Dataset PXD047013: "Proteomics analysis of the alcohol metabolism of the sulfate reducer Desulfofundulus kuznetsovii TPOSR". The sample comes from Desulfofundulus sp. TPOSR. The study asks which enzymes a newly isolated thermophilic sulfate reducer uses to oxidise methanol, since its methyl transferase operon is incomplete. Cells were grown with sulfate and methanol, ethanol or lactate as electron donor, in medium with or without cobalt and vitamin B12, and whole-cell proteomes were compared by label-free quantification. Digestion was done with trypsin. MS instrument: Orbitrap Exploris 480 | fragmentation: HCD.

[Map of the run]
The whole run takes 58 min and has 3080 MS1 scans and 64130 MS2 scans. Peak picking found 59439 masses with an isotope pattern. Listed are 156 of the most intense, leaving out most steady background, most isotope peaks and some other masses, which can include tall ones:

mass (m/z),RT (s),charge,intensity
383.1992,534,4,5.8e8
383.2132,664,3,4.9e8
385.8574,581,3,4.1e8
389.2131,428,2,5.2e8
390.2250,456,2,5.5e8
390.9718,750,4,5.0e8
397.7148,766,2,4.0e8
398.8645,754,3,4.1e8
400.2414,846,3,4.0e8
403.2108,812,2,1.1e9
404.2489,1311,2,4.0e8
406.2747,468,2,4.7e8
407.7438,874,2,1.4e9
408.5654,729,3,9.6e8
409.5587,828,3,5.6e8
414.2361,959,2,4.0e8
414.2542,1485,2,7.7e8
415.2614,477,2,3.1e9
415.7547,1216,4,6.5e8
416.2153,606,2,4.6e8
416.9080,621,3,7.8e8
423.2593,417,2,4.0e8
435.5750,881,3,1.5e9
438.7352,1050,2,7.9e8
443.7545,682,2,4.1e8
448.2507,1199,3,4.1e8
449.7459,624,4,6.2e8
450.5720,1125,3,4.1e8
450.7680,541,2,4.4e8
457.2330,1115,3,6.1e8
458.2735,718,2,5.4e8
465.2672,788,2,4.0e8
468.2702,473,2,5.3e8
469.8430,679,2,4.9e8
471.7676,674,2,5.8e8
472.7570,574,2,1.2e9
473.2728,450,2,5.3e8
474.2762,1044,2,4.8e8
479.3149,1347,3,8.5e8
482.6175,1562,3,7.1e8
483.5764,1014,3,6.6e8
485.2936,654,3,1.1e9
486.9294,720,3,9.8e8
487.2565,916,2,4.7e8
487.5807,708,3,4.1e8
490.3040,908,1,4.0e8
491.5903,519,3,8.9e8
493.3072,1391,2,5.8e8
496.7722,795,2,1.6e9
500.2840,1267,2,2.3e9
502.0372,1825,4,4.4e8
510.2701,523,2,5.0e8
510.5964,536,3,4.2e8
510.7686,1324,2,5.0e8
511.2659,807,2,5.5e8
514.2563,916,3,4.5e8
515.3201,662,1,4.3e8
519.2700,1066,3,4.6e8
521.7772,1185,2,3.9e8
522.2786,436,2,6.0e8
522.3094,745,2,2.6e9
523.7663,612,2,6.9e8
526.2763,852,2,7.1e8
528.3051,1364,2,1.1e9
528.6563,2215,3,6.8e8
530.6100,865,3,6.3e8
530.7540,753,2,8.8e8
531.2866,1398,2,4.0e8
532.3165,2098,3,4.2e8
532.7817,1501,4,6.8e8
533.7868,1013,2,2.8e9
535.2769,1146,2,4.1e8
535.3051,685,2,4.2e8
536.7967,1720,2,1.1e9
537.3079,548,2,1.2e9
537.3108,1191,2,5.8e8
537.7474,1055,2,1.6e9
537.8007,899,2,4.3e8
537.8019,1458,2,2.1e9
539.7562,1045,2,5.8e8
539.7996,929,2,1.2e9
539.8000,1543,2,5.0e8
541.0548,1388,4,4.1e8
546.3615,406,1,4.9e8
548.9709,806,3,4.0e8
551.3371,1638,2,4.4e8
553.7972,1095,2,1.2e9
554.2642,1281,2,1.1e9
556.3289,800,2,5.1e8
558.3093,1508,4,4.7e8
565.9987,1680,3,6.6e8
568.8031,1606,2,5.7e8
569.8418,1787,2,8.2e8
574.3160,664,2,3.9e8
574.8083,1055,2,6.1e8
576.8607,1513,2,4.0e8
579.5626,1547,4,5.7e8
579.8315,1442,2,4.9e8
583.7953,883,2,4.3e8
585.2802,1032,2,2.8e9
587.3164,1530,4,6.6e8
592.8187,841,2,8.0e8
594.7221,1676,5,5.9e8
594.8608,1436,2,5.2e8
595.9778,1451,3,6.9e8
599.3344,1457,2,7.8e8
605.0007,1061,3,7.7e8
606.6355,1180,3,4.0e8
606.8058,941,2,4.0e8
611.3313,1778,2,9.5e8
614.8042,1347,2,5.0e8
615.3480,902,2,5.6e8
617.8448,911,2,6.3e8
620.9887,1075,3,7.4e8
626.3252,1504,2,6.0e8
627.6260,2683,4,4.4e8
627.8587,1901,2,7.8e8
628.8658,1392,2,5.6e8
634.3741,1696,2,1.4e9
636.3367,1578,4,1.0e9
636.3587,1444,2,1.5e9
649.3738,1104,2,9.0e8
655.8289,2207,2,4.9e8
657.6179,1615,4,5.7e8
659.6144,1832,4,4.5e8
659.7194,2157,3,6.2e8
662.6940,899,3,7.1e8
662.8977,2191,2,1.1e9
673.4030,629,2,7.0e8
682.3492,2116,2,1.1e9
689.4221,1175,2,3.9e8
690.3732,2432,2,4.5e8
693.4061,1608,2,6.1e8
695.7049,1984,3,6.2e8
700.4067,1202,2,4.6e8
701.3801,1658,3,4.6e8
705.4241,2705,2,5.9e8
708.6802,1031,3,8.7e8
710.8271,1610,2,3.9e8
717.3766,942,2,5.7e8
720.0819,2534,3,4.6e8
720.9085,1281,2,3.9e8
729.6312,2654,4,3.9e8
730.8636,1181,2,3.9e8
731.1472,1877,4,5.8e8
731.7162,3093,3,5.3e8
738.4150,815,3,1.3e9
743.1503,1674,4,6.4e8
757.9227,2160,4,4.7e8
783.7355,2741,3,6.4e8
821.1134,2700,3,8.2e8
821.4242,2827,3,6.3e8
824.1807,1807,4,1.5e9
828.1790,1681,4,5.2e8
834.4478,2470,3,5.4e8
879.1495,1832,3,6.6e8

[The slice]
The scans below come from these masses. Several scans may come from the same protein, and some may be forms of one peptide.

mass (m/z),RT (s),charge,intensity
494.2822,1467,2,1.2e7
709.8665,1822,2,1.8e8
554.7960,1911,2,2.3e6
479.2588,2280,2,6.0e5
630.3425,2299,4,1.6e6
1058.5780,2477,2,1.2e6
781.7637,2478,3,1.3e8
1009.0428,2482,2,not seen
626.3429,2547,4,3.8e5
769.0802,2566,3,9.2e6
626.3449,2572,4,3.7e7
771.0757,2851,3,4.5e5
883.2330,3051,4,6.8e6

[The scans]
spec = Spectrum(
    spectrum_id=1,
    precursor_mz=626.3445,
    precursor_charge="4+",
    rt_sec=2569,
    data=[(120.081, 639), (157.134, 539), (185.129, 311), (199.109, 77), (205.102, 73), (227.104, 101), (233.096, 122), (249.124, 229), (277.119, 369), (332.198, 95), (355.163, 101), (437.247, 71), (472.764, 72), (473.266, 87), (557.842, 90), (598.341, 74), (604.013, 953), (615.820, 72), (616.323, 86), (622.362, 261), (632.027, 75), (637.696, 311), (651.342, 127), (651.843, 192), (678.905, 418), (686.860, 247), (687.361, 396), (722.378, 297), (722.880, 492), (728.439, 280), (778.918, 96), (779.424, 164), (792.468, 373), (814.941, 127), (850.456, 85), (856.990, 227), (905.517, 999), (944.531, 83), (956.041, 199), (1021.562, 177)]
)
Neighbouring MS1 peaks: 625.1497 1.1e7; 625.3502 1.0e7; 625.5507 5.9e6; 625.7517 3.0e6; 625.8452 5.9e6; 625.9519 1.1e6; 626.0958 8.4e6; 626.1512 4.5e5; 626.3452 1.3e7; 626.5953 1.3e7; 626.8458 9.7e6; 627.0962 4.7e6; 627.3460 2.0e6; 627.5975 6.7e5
Peak identities: 557.842 = y10++; 622.362 = y11++; 678.905 = y12++; 728.439 = y13++; 792.468 = y14++; 856.990 = y15++; 905.517 = y16++; 604.013 = y16+++; 956.041 = y17++; 637.696 = y17+++; 1021.562 = y18++; 185.129 = b2+; 332.198 = b3+; 157.134 = a2+; 199.109 = internal-TP; 205.102 = internal-MT-CO; 227.104 = internal-PE; 233.096 = internal-MT; 249.124 = internal-FE-CO; 277.119 = internal-FE; 355.163 = internal-PEQ; 120.081 = F immonium
Possible peptides:
1. ALFEMTPEQVIEEVKISGLRGR: high

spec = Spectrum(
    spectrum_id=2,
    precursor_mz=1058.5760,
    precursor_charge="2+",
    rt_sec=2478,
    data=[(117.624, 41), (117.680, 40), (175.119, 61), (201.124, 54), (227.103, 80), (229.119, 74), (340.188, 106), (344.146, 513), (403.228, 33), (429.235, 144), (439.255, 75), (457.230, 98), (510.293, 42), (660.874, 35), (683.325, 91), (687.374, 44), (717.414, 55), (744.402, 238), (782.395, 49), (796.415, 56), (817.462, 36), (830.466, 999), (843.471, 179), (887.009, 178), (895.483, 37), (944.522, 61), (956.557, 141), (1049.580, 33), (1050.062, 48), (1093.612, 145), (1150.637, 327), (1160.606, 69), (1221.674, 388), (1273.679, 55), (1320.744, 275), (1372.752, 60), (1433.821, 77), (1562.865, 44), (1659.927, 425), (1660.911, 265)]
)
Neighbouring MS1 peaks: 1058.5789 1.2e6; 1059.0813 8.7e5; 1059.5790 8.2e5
Peak identities: 175.119 = y1+; 403.228 = y3+; 687.374 = y6+; 744.402 = y7+; 843.471 = y8+; 956.557 = y9+; 1093.612 = y10+; 1150.637 = y11+; 1221.674 = y12+; 1320.744 = y13+; 660.874 = y13++; 1433.821 = y14+; 717.414 = y14++; 1562.865 = y15+; 1659.927 = y16+; 830.466 = y16++; 887.009 = y17++; 944.522 = y18++; 229.119 = b2+; 344.146 = b3+; 457.230 = b4+; 683.325 = b6+; 796.415 = b7+; 895.483 = b8+; 1160.606 = b11+; 1273.679 = b12+; 1372.752 = b13+; 201.124 = a2+; 429.235 = a4+; 1049.580 = precursor-H2O++; 1050.062 = precursor-NH3++; 227.103 = internal-PE; 340.188 = internal-IPE; 439.255 = internal-PEIV; 510.293 = internal-PEIVA
Possible peptides:
1. VEDIPEIVAGHLVGGQVVER: high

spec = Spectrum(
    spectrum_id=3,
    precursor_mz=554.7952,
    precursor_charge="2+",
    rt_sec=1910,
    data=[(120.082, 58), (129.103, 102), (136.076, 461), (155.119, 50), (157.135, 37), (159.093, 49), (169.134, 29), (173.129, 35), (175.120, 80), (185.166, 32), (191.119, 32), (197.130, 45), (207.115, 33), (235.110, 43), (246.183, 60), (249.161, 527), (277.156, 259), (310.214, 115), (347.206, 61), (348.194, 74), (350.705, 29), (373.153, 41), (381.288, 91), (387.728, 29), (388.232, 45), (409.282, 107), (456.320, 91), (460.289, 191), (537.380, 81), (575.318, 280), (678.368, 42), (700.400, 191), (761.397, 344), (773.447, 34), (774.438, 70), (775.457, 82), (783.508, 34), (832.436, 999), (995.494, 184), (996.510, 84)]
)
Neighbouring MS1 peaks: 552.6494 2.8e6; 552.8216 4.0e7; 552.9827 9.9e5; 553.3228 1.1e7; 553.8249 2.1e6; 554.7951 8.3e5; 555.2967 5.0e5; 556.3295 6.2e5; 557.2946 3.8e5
Peak identities: 175.120 = y1+; 347.206 = y3+; 460.289 = y4+; 575.318 = y5+; 761.397 = y6+; 832.436 = y7+; 995.494 = y8+; 277.156 = b2+; 348.194 = b3+; 249.161 = a2+; 207.115 = internal-YA-CO; 235.110 = internal-YA; 373.153 = internal-AWD; 136.076 = Y immonium; 159.093 = W immonium
Possible peptides:
1. LYAWDLATR: high

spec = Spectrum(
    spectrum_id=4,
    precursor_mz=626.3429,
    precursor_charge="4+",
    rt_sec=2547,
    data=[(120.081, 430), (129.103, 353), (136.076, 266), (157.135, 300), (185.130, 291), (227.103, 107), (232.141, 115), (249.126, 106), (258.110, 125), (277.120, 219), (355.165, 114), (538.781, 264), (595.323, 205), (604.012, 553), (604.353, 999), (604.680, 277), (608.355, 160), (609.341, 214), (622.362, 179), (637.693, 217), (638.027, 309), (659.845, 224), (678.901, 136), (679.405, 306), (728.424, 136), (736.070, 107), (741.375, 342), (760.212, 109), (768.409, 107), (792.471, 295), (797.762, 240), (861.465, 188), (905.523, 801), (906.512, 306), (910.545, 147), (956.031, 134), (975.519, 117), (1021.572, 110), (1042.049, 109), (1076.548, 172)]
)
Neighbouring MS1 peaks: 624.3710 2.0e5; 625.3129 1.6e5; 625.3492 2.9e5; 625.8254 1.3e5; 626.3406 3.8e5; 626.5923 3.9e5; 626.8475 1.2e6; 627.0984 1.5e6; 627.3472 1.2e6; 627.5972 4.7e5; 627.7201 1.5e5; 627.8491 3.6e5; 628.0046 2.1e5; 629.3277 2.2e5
Same precursor as scan 1 and at about the same time. The peaks in common include scan 1's y12++, y13++, y14++, y16++, y16+++, y17++, y17+++ and y18++.
Peak identities: 232.141 = y2+; 622.362 = y11++; 678.901 = y12++; 728.424 = y13++; 792.471 = y14++; 905.523 = y16++; 604.012 = y16+++; 956.031 = y17++; 637.693 = y17+++; 1021.572 = y18++; 185.130 = b2+; 157.135 = a2+; 355.165 = internal-PEQ; 120.081 = F immonium; 638.027 = y17+++ iso1
Possible peptides:
1. ALFEMTPEQVIEEVKISGLRGR: fairly high

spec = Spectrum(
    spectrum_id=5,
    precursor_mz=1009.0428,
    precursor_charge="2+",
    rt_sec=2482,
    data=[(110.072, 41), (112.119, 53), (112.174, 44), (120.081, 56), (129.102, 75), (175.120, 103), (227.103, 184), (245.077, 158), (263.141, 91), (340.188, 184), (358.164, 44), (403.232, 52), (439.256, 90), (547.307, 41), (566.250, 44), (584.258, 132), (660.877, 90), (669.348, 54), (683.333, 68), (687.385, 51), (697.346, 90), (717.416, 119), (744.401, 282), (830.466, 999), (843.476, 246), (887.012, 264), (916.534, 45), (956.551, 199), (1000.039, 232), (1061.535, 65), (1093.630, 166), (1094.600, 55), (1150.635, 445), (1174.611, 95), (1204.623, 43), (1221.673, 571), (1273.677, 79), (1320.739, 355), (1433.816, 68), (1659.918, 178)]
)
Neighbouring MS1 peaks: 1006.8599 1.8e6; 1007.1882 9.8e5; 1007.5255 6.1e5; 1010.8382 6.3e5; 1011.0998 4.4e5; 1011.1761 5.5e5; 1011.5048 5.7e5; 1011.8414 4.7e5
Compared with scan 2, this peptide measures about 99.07 Da lighter. The peaks in common include scan 2's y12+, y13+, y13++, y14+, y14++, y16+, y16++ and y17++. Shifted by that mass: scan 2's b3+ to 245.077 (b2+ here), b4+ to 358.164 (b3+ here), b6+ to 584.258 (b5+ here), b7+ to 697.346 (b6+ here), b11+ to 1061.535 (b10+ here).
Peak identities: 175.120 = y1+; 403.232 = y3+; 687.385 = y6+; 744.401 = y7+; 843.476 = y8+; 956.551 = y9+; 1093.630 = y10+; 547.307 = y10++; 1150.635 = y11+; 1221.673 = y12+; 1320.739 = y13+; 660.877 = y13++; 1433.816 = y14+; 717.416 = y14++; 1659.918 = y16+; 830.466 = y16++; 887.012 = y17++; 245.077 = b2+; 358.164 = b3+; 584.258 = b5+; 697.346 = b6+; 1061.535 = b10+; 1174.611 = b11+; 1273.677 = b12+; 566.250 = b5-H2O+; 669.348 = a6+; 1000.039 = precursor-H2O++; 227.103 = internal-PE; 340.188 = internal-IPE; 439.256 = internal-PEIV; 110.072 = H immonium
Possible peptides:
1. EDIPEIVAGHLVGGQVVER: high

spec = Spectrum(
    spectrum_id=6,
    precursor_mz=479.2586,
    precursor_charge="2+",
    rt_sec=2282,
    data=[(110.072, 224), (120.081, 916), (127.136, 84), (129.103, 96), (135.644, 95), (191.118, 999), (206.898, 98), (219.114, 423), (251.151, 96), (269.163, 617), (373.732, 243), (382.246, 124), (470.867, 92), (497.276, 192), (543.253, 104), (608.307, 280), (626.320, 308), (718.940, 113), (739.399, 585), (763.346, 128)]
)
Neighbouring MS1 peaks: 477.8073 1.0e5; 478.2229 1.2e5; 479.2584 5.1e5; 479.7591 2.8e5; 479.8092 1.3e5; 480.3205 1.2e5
Peak identities: 269.163 = y2+; 382.246 = y3+; 497.276 = y4+; 626.320 = y5+; 739.399 = y6+; 219.114 = b2+; 251.151 = y2-H2O+; 608.307 = y5-H2O+; 191.118 = a2+; 110.072 = H immonium; 120.081 = F immonium
Possible peptides:
1. AFLEDIHL: high

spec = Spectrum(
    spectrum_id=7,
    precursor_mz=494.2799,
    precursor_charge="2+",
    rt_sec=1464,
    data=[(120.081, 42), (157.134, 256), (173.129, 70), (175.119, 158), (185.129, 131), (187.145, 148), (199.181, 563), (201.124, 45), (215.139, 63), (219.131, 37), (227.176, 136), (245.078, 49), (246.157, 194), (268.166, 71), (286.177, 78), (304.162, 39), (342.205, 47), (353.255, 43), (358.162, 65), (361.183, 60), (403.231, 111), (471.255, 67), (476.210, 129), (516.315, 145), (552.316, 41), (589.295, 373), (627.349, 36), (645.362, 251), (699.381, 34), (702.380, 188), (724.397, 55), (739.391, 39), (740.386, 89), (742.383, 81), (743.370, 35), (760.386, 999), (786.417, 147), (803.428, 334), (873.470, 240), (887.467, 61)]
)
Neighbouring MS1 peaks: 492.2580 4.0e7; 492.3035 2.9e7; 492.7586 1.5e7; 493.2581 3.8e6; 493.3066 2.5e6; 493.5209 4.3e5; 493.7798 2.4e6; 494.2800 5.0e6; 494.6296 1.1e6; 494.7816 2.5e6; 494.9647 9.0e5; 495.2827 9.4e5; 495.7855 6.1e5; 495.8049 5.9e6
Peak identities: 175.119 = y1+; 246.157 = y2+; 361.183 = y3+; 476.210 = y4+; 589.295 = y5+; 702.380 = y6+; 803.428 = y7+; 185.129 = b2+; 286.177 = b3+; 268.166 = b3-H2O+; 157.134 = a2+; 342.205 = internal-LID
Possible peptides:
1. ALTLIDDAR: high

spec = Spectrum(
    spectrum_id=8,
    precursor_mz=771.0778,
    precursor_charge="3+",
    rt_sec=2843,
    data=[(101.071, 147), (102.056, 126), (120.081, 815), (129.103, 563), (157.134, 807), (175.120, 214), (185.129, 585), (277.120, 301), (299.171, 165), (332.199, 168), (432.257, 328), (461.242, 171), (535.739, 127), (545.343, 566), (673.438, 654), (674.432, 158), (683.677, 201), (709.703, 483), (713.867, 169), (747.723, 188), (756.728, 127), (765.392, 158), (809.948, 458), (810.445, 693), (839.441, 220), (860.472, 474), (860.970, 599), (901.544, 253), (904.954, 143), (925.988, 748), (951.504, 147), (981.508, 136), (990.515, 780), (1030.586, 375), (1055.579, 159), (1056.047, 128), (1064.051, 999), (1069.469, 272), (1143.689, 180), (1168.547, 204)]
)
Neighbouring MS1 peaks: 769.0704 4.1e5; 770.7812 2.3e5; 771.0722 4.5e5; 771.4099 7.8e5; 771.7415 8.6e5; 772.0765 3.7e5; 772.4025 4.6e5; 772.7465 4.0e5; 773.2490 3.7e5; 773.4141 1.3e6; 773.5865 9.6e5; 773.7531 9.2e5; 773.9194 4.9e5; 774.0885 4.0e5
Against scan 4, this peptide measures about 191.13 Da lighter. The peaks in common include that scan's b2+. Shifted by that mass, divided by the ion's charge: that scan's y16++ to 809.948 (y14++ here), y17++ to 860.472 (y15++ here), y18++ to 925.988 (y16++ here).
Peak identities: 175.120 = y1+; 432.257 = y4+; 545.343 = y5+; 673.438 = y6+; 901.544 = y8+; 1030.586 = y9+; 1143.689 = y10+; 809.948 = y14++; 860.472 = y15++; 925.988 = y16++; 990.515 = y17++; 1064.051 = y18++; 709.703 = y18+++; 185.129 = b2+; 332.199 = b3+; 461.242 = b4+; 1069.469 = b9+; 1168.547 = b10+; 981.508 = y17-H2O++; 157.134 = a2+; 765.392 = precursor-NH3+++; 277.120 = internal-FE; 101.071 = Q immonium; 102.056 = E immonium; 120.081 = F immonium; 810.445 = y14++ iso1; 860.970 = y15++ iso1
Possible peptides:
1. ALFEMTPEQVIEEVKISGLR, carrying a sodium ion in place of a proton (+21.982 Da) at an undetermined site: fairly high

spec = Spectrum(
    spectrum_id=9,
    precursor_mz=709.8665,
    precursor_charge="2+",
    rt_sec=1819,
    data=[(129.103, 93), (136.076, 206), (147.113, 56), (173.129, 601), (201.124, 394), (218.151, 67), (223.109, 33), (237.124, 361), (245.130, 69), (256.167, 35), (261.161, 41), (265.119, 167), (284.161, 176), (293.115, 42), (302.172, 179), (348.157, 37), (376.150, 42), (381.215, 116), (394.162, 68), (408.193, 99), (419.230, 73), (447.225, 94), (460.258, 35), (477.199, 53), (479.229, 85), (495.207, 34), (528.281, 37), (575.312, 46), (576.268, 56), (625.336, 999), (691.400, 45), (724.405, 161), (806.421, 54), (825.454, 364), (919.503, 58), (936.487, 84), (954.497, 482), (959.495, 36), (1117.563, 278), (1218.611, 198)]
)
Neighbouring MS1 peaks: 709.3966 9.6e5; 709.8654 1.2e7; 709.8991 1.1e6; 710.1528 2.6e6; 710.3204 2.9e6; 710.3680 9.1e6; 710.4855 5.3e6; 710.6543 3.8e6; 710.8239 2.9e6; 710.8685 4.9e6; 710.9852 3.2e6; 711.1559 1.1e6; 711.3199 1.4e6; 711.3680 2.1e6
Peak identities: 147.113 = y1+; 218.151 = y2+; 381.215 = y3+; 528.281 = y4+; 625.336 = y5+; 724.405 = y6+; 825.454 = y7+; 954.497 = y8+; 1117.563 = y9+; 1218.611 = y10+; 201.124 = b2+; 302.172 = b3+; 129.103 = y1-H2O+; 936.487 = y8-H2O+; 284.161 = b3-H2O+; 447.225 = b4-H2O+; 576.268 = b5-H2O+; 173.129 = a2+; 237.124 = internal-TY-CO; 245.130 = internal-PF; 265.119 = internal-TY; 293.115 = internal-YE; 376.150 = internal-TYE-H2O; 394.162 = internal-TYE; 408.193 = internal-PFY; 479.229 = internal-PFYA; 495.207 = internal-TYET; 136.076 = Y immonium
Possible peptides:
1. SLTYETVPFYAK: high

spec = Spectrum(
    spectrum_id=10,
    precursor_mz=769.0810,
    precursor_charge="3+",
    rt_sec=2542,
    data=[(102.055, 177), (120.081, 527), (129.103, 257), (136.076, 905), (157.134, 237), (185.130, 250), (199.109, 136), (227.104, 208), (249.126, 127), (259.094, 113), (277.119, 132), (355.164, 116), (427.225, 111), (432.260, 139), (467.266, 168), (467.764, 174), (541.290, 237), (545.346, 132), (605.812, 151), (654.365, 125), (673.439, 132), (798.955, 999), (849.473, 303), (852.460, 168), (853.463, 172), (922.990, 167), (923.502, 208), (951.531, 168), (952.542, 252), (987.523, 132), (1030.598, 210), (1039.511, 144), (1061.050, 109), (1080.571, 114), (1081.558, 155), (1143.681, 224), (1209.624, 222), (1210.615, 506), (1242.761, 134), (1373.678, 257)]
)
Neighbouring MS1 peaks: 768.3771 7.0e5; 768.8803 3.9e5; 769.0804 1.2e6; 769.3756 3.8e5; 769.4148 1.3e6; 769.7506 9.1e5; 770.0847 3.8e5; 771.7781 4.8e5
Against scan 8, the neutral mass is about 5.99 Da lighter. The peaks in common include that scan's b2+, y4+, y5+, y6+, y9+ and y10+. Moved by the same mass, divided by the ion's charge: scan 8's y16++ to 922.990, y17++ to 987.523, y18++ to 1061.050.
Peak identities: 432.260 = y4+; 545.346 = y5+; 673.439 = y6+; 1030.598 = y9+; 1143.681 = y10+; 1242.761 = y11+; 798.955 = y14++; 849.473 = y15++; 922.990 = y16++; 987.523 = y17++; 1061.050 = y18++; 185.130 = b2+; 157.134 = a2+; 199.109 = internal-TP; 227.104 = internal-PE; 249.126 = internal-FE-CO; 259.094 = internal-EE; 277.119 = internal-FE; 355.164 = internal-PEQ; 102.055 = E immonium; 120.081 = F immonium
Possible peptides:
1. ALFEM[Oxidation]TPEQVIEEVKISGLR: high

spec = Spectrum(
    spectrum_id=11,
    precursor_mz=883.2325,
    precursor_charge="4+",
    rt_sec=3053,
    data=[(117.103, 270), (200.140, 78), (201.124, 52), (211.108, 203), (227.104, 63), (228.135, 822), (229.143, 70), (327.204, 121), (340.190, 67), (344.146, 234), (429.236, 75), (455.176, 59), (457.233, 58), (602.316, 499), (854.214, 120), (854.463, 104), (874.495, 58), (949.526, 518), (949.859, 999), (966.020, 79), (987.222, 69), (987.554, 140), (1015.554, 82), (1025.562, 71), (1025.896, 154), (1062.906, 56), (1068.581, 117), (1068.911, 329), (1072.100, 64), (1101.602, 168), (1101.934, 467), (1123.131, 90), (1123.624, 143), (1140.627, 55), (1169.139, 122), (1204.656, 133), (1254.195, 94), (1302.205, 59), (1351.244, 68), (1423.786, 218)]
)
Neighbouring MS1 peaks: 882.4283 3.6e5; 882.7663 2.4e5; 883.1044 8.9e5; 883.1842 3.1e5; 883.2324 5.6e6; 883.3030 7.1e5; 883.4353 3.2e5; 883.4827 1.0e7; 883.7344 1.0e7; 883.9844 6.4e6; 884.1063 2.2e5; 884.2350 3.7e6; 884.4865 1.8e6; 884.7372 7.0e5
Peak identities: 602.316 = y6+; 966.020 = y18++; 1015.554 = y19++; 1072.100 = y20++; 1140.627 = y21++; 1169.139 = y22++; 1204.656 = y23++; 1254.195 = y24++; 1423.786 = y27++; 949.526 = y27+++; 987.222 = y28+++; 1025.562 = y29+++; 1068.581 = y30+++; 1101.602 = y31+++; 228.135 = b2+; 327.204 = b3+; 1302.205 = y25-NH3++; 211.108 = b2-NH3+; 200.140 = a2+; 227.104 = internal-PE; 340.190 = internal-IPE; 344.146 = internal-VED; 457.233 = internal-VEDI; 949.859 = y27+++ iso1; 987.554 = y28+++ iso1; 1025.896 = y29+++ iso1; 1068.911 = y30+++ iso1; 1101.934 = y31+++ iso1
Possible peptides:
1. VQVEDIPEIVAGHLVGGQVVERLLYVDPATGEK: fairly high

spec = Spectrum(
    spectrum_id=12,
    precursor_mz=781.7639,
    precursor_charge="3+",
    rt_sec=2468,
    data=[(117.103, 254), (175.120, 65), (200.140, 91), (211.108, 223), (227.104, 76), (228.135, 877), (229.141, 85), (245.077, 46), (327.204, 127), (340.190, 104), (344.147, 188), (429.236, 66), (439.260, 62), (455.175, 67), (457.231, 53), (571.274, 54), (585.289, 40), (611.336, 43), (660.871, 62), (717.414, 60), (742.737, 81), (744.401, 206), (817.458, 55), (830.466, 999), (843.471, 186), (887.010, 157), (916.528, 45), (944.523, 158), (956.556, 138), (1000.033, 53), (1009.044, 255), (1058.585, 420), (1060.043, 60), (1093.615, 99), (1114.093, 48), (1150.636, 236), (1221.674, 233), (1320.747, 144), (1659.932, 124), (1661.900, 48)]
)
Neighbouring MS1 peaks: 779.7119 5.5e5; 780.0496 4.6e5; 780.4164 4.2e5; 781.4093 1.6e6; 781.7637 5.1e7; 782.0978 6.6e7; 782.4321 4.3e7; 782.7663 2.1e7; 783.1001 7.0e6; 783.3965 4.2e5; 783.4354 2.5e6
Against scan 2, this peptide measures about 227.13 Da heavier. The two peak together, so the shorter may have broken off the longer in the ion source. Recurring here: scan 2's y12+, y13+, y13++, y14++, y16+, y16++, y17++ and y18++. Moved by the same mass: that scan's b3+ to 571.274 (b5+ here).
Peak identities: 175.120 = y1+; 744.401 = y7+; 843.471 = y8+; 956.556 = y9+; 1093.615 = y10+; 1150.636 = y11+; 1221.674 = y12+; 611.336 = y12++; 1320.747 = y13+; 660.871 = y13++; 717.414 = y14++; 1659.932 = y16+; 830.466 = y16++; 887.010 = y17++; 944.523 = y18++; 1009.044 = y19++; 1058.585 = y20++; 228.135 = b2+; 327.204 = b3+; 571.274 = b5+; 1000.033 = y19-H2O++; 1114.093 = y21-NH3++; 211.108 = b2-NH3+; 200.140 = a2+; 227.104 = internal-PE; 245.077 = internal-ED; 340.190 = internal-IPE; 344.147 = internal-VED; 439.260 = internal-PEIV; 457.231 = internal-VEDI; 229.141 = b2+ iso1
Possible peptides:
1. VQVEDIPEIVAGHLVGGQVVER: high

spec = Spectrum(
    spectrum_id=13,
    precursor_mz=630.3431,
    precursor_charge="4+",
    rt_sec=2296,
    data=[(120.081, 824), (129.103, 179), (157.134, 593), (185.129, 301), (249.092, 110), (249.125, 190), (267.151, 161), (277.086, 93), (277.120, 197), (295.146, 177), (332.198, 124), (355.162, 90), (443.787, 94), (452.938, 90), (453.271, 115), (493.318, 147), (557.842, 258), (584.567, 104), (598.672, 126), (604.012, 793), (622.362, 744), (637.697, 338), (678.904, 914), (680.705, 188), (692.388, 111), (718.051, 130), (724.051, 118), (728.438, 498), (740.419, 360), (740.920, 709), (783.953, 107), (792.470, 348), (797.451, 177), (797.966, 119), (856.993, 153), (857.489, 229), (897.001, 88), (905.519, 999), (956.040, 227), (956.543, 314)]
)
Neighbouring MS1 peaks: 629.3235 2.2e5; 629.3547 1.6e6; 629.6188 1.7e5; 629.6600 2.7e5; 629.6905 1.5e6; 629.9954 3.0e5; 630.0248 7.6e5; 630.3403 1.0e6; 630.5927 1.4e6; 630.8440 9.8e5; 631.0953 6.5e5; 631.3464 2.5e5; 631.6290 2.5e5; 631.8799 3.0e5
Relative to scan 1, this peptide measures about 15.99 Da heavier. The peaks in common include scan 1's y12++, y13++, y14++, y15++, y16++, y16+++, y17++ and y17+++.
Peak identities: 443.787 = y8++; 493.318 = y9++; 557.842 = y10++; 622.362 = y11++; 678.904 = y12++; 452.938 = y12+++; 728.438 = y13++; 792.470 = y14++; 856.993 = y15++; 905.519 = y16++; 604.012 = y16+++; 956.040 = y17++; 637.697 = y17+++; 185.129 = b2+; 332.198 = b3+; 783.953 = y14-NH3++; 897.001 = y16-NH3++; 157.134 = a2+; 249.092 = internal-M[Oxidation]T; 249.125 = internal-FE-CO; 277.086 = internal-EM[Oxidation]; 277.120 = internal-FE; 355.162 = internal-PEQ; 120.081 = F immonium; 453.271 = y12+++ iso1; 857.489 = y15++ iso1; 956.543 = y17++ iso1
Possible peptides:
1. ALFEM[Oxidation]TPEQVIEEVKISGLRGR: high

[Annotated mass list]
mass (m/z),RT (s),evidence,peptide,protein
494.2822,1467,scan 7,ALTLIDDAR,Predicted amidohydrolase (A0A1M6CIB7)
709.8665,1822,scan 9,SLTYETVPFYAK,NADH-quinone oxidoreductase subunit F (A0A1M6LVU7)
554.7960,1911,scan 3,LYAWDLATR,Predicted amidohydrolase (A0A1M6CIB7)
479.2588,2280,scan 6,AFLEDIHL,NADH-quinone oxidoreductase subunit F (A0A1M6LVU7)
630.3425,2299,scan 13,ALFEM[Oxidation]TPEQVIEEVKISGLRGR,NADH-quinone oxidoreductase subunit F (A0A1M6LVU7)
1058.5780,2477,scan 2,VEDIPEIVAGHLVGGQVVER,NADH-quinone oxidoreductase subunit F (A0A1M6LVU7)
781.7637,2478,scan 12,VQVEDIPEIVAGHLVGGQVVER,NADH-quinone oxidoreductase subunit F (A0A1M6LVU7)
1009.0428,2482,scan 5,EDIPEIVAGHLVGGQVVER,NADH-quinone oxidoreductase subunit F (A0A1M6LVU7)
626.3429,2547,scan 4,ALFEMTPEQVIEEVKISGLRGR,NADH-quinone oxidoreductase subunit F (A0A1M6LVU7)
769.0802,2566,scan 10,ALFEM[Oxidation]TPEQVIEEVKISGLR,NADH-quinone oxidoreductase subunit F (A0A1M6LVU7)
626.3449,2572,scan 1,ALFEMTPEQVIEEVKISGLRGR,NADH-quinone oxidoreductase subunit F (A0A1M6LVU7)
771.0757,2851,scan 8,ALFEMTPEQVIEEVKISGLR with a sodium ion in place of a proton (+21.982 Da) (unlocalised),NADH-quinone oxidoreductase subunit F (A0A1M6LVU7)
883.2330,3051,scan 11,VQVEDIPEIVAGHLVGGQVVERLLYVDPATGEK,NADH-quinone oxidoreductase subunit F (A0A1M6LVU7)

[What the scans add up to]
- Scans 1, 2, 4, 5, 6, 8, 9, 10, 11, 12 and 13: 8 peptides of NADH-quinone oxidoreductase subunit F (SAMN02745219_03254, A0A1M6LVU7, Desulfofundulus thermosubterraneus). These scans cover residues 45-52, 123-167 and 199-220 of its 650 residues.
- Scans 3 and 7: 2 peptides of Predicted amidohydrolase (SAMN02745219_00683, A0A1M6CIB7, Desulfofundulus thermosubterraneus). These scans cover residues 27-35 and 179-187 of its 282 residues.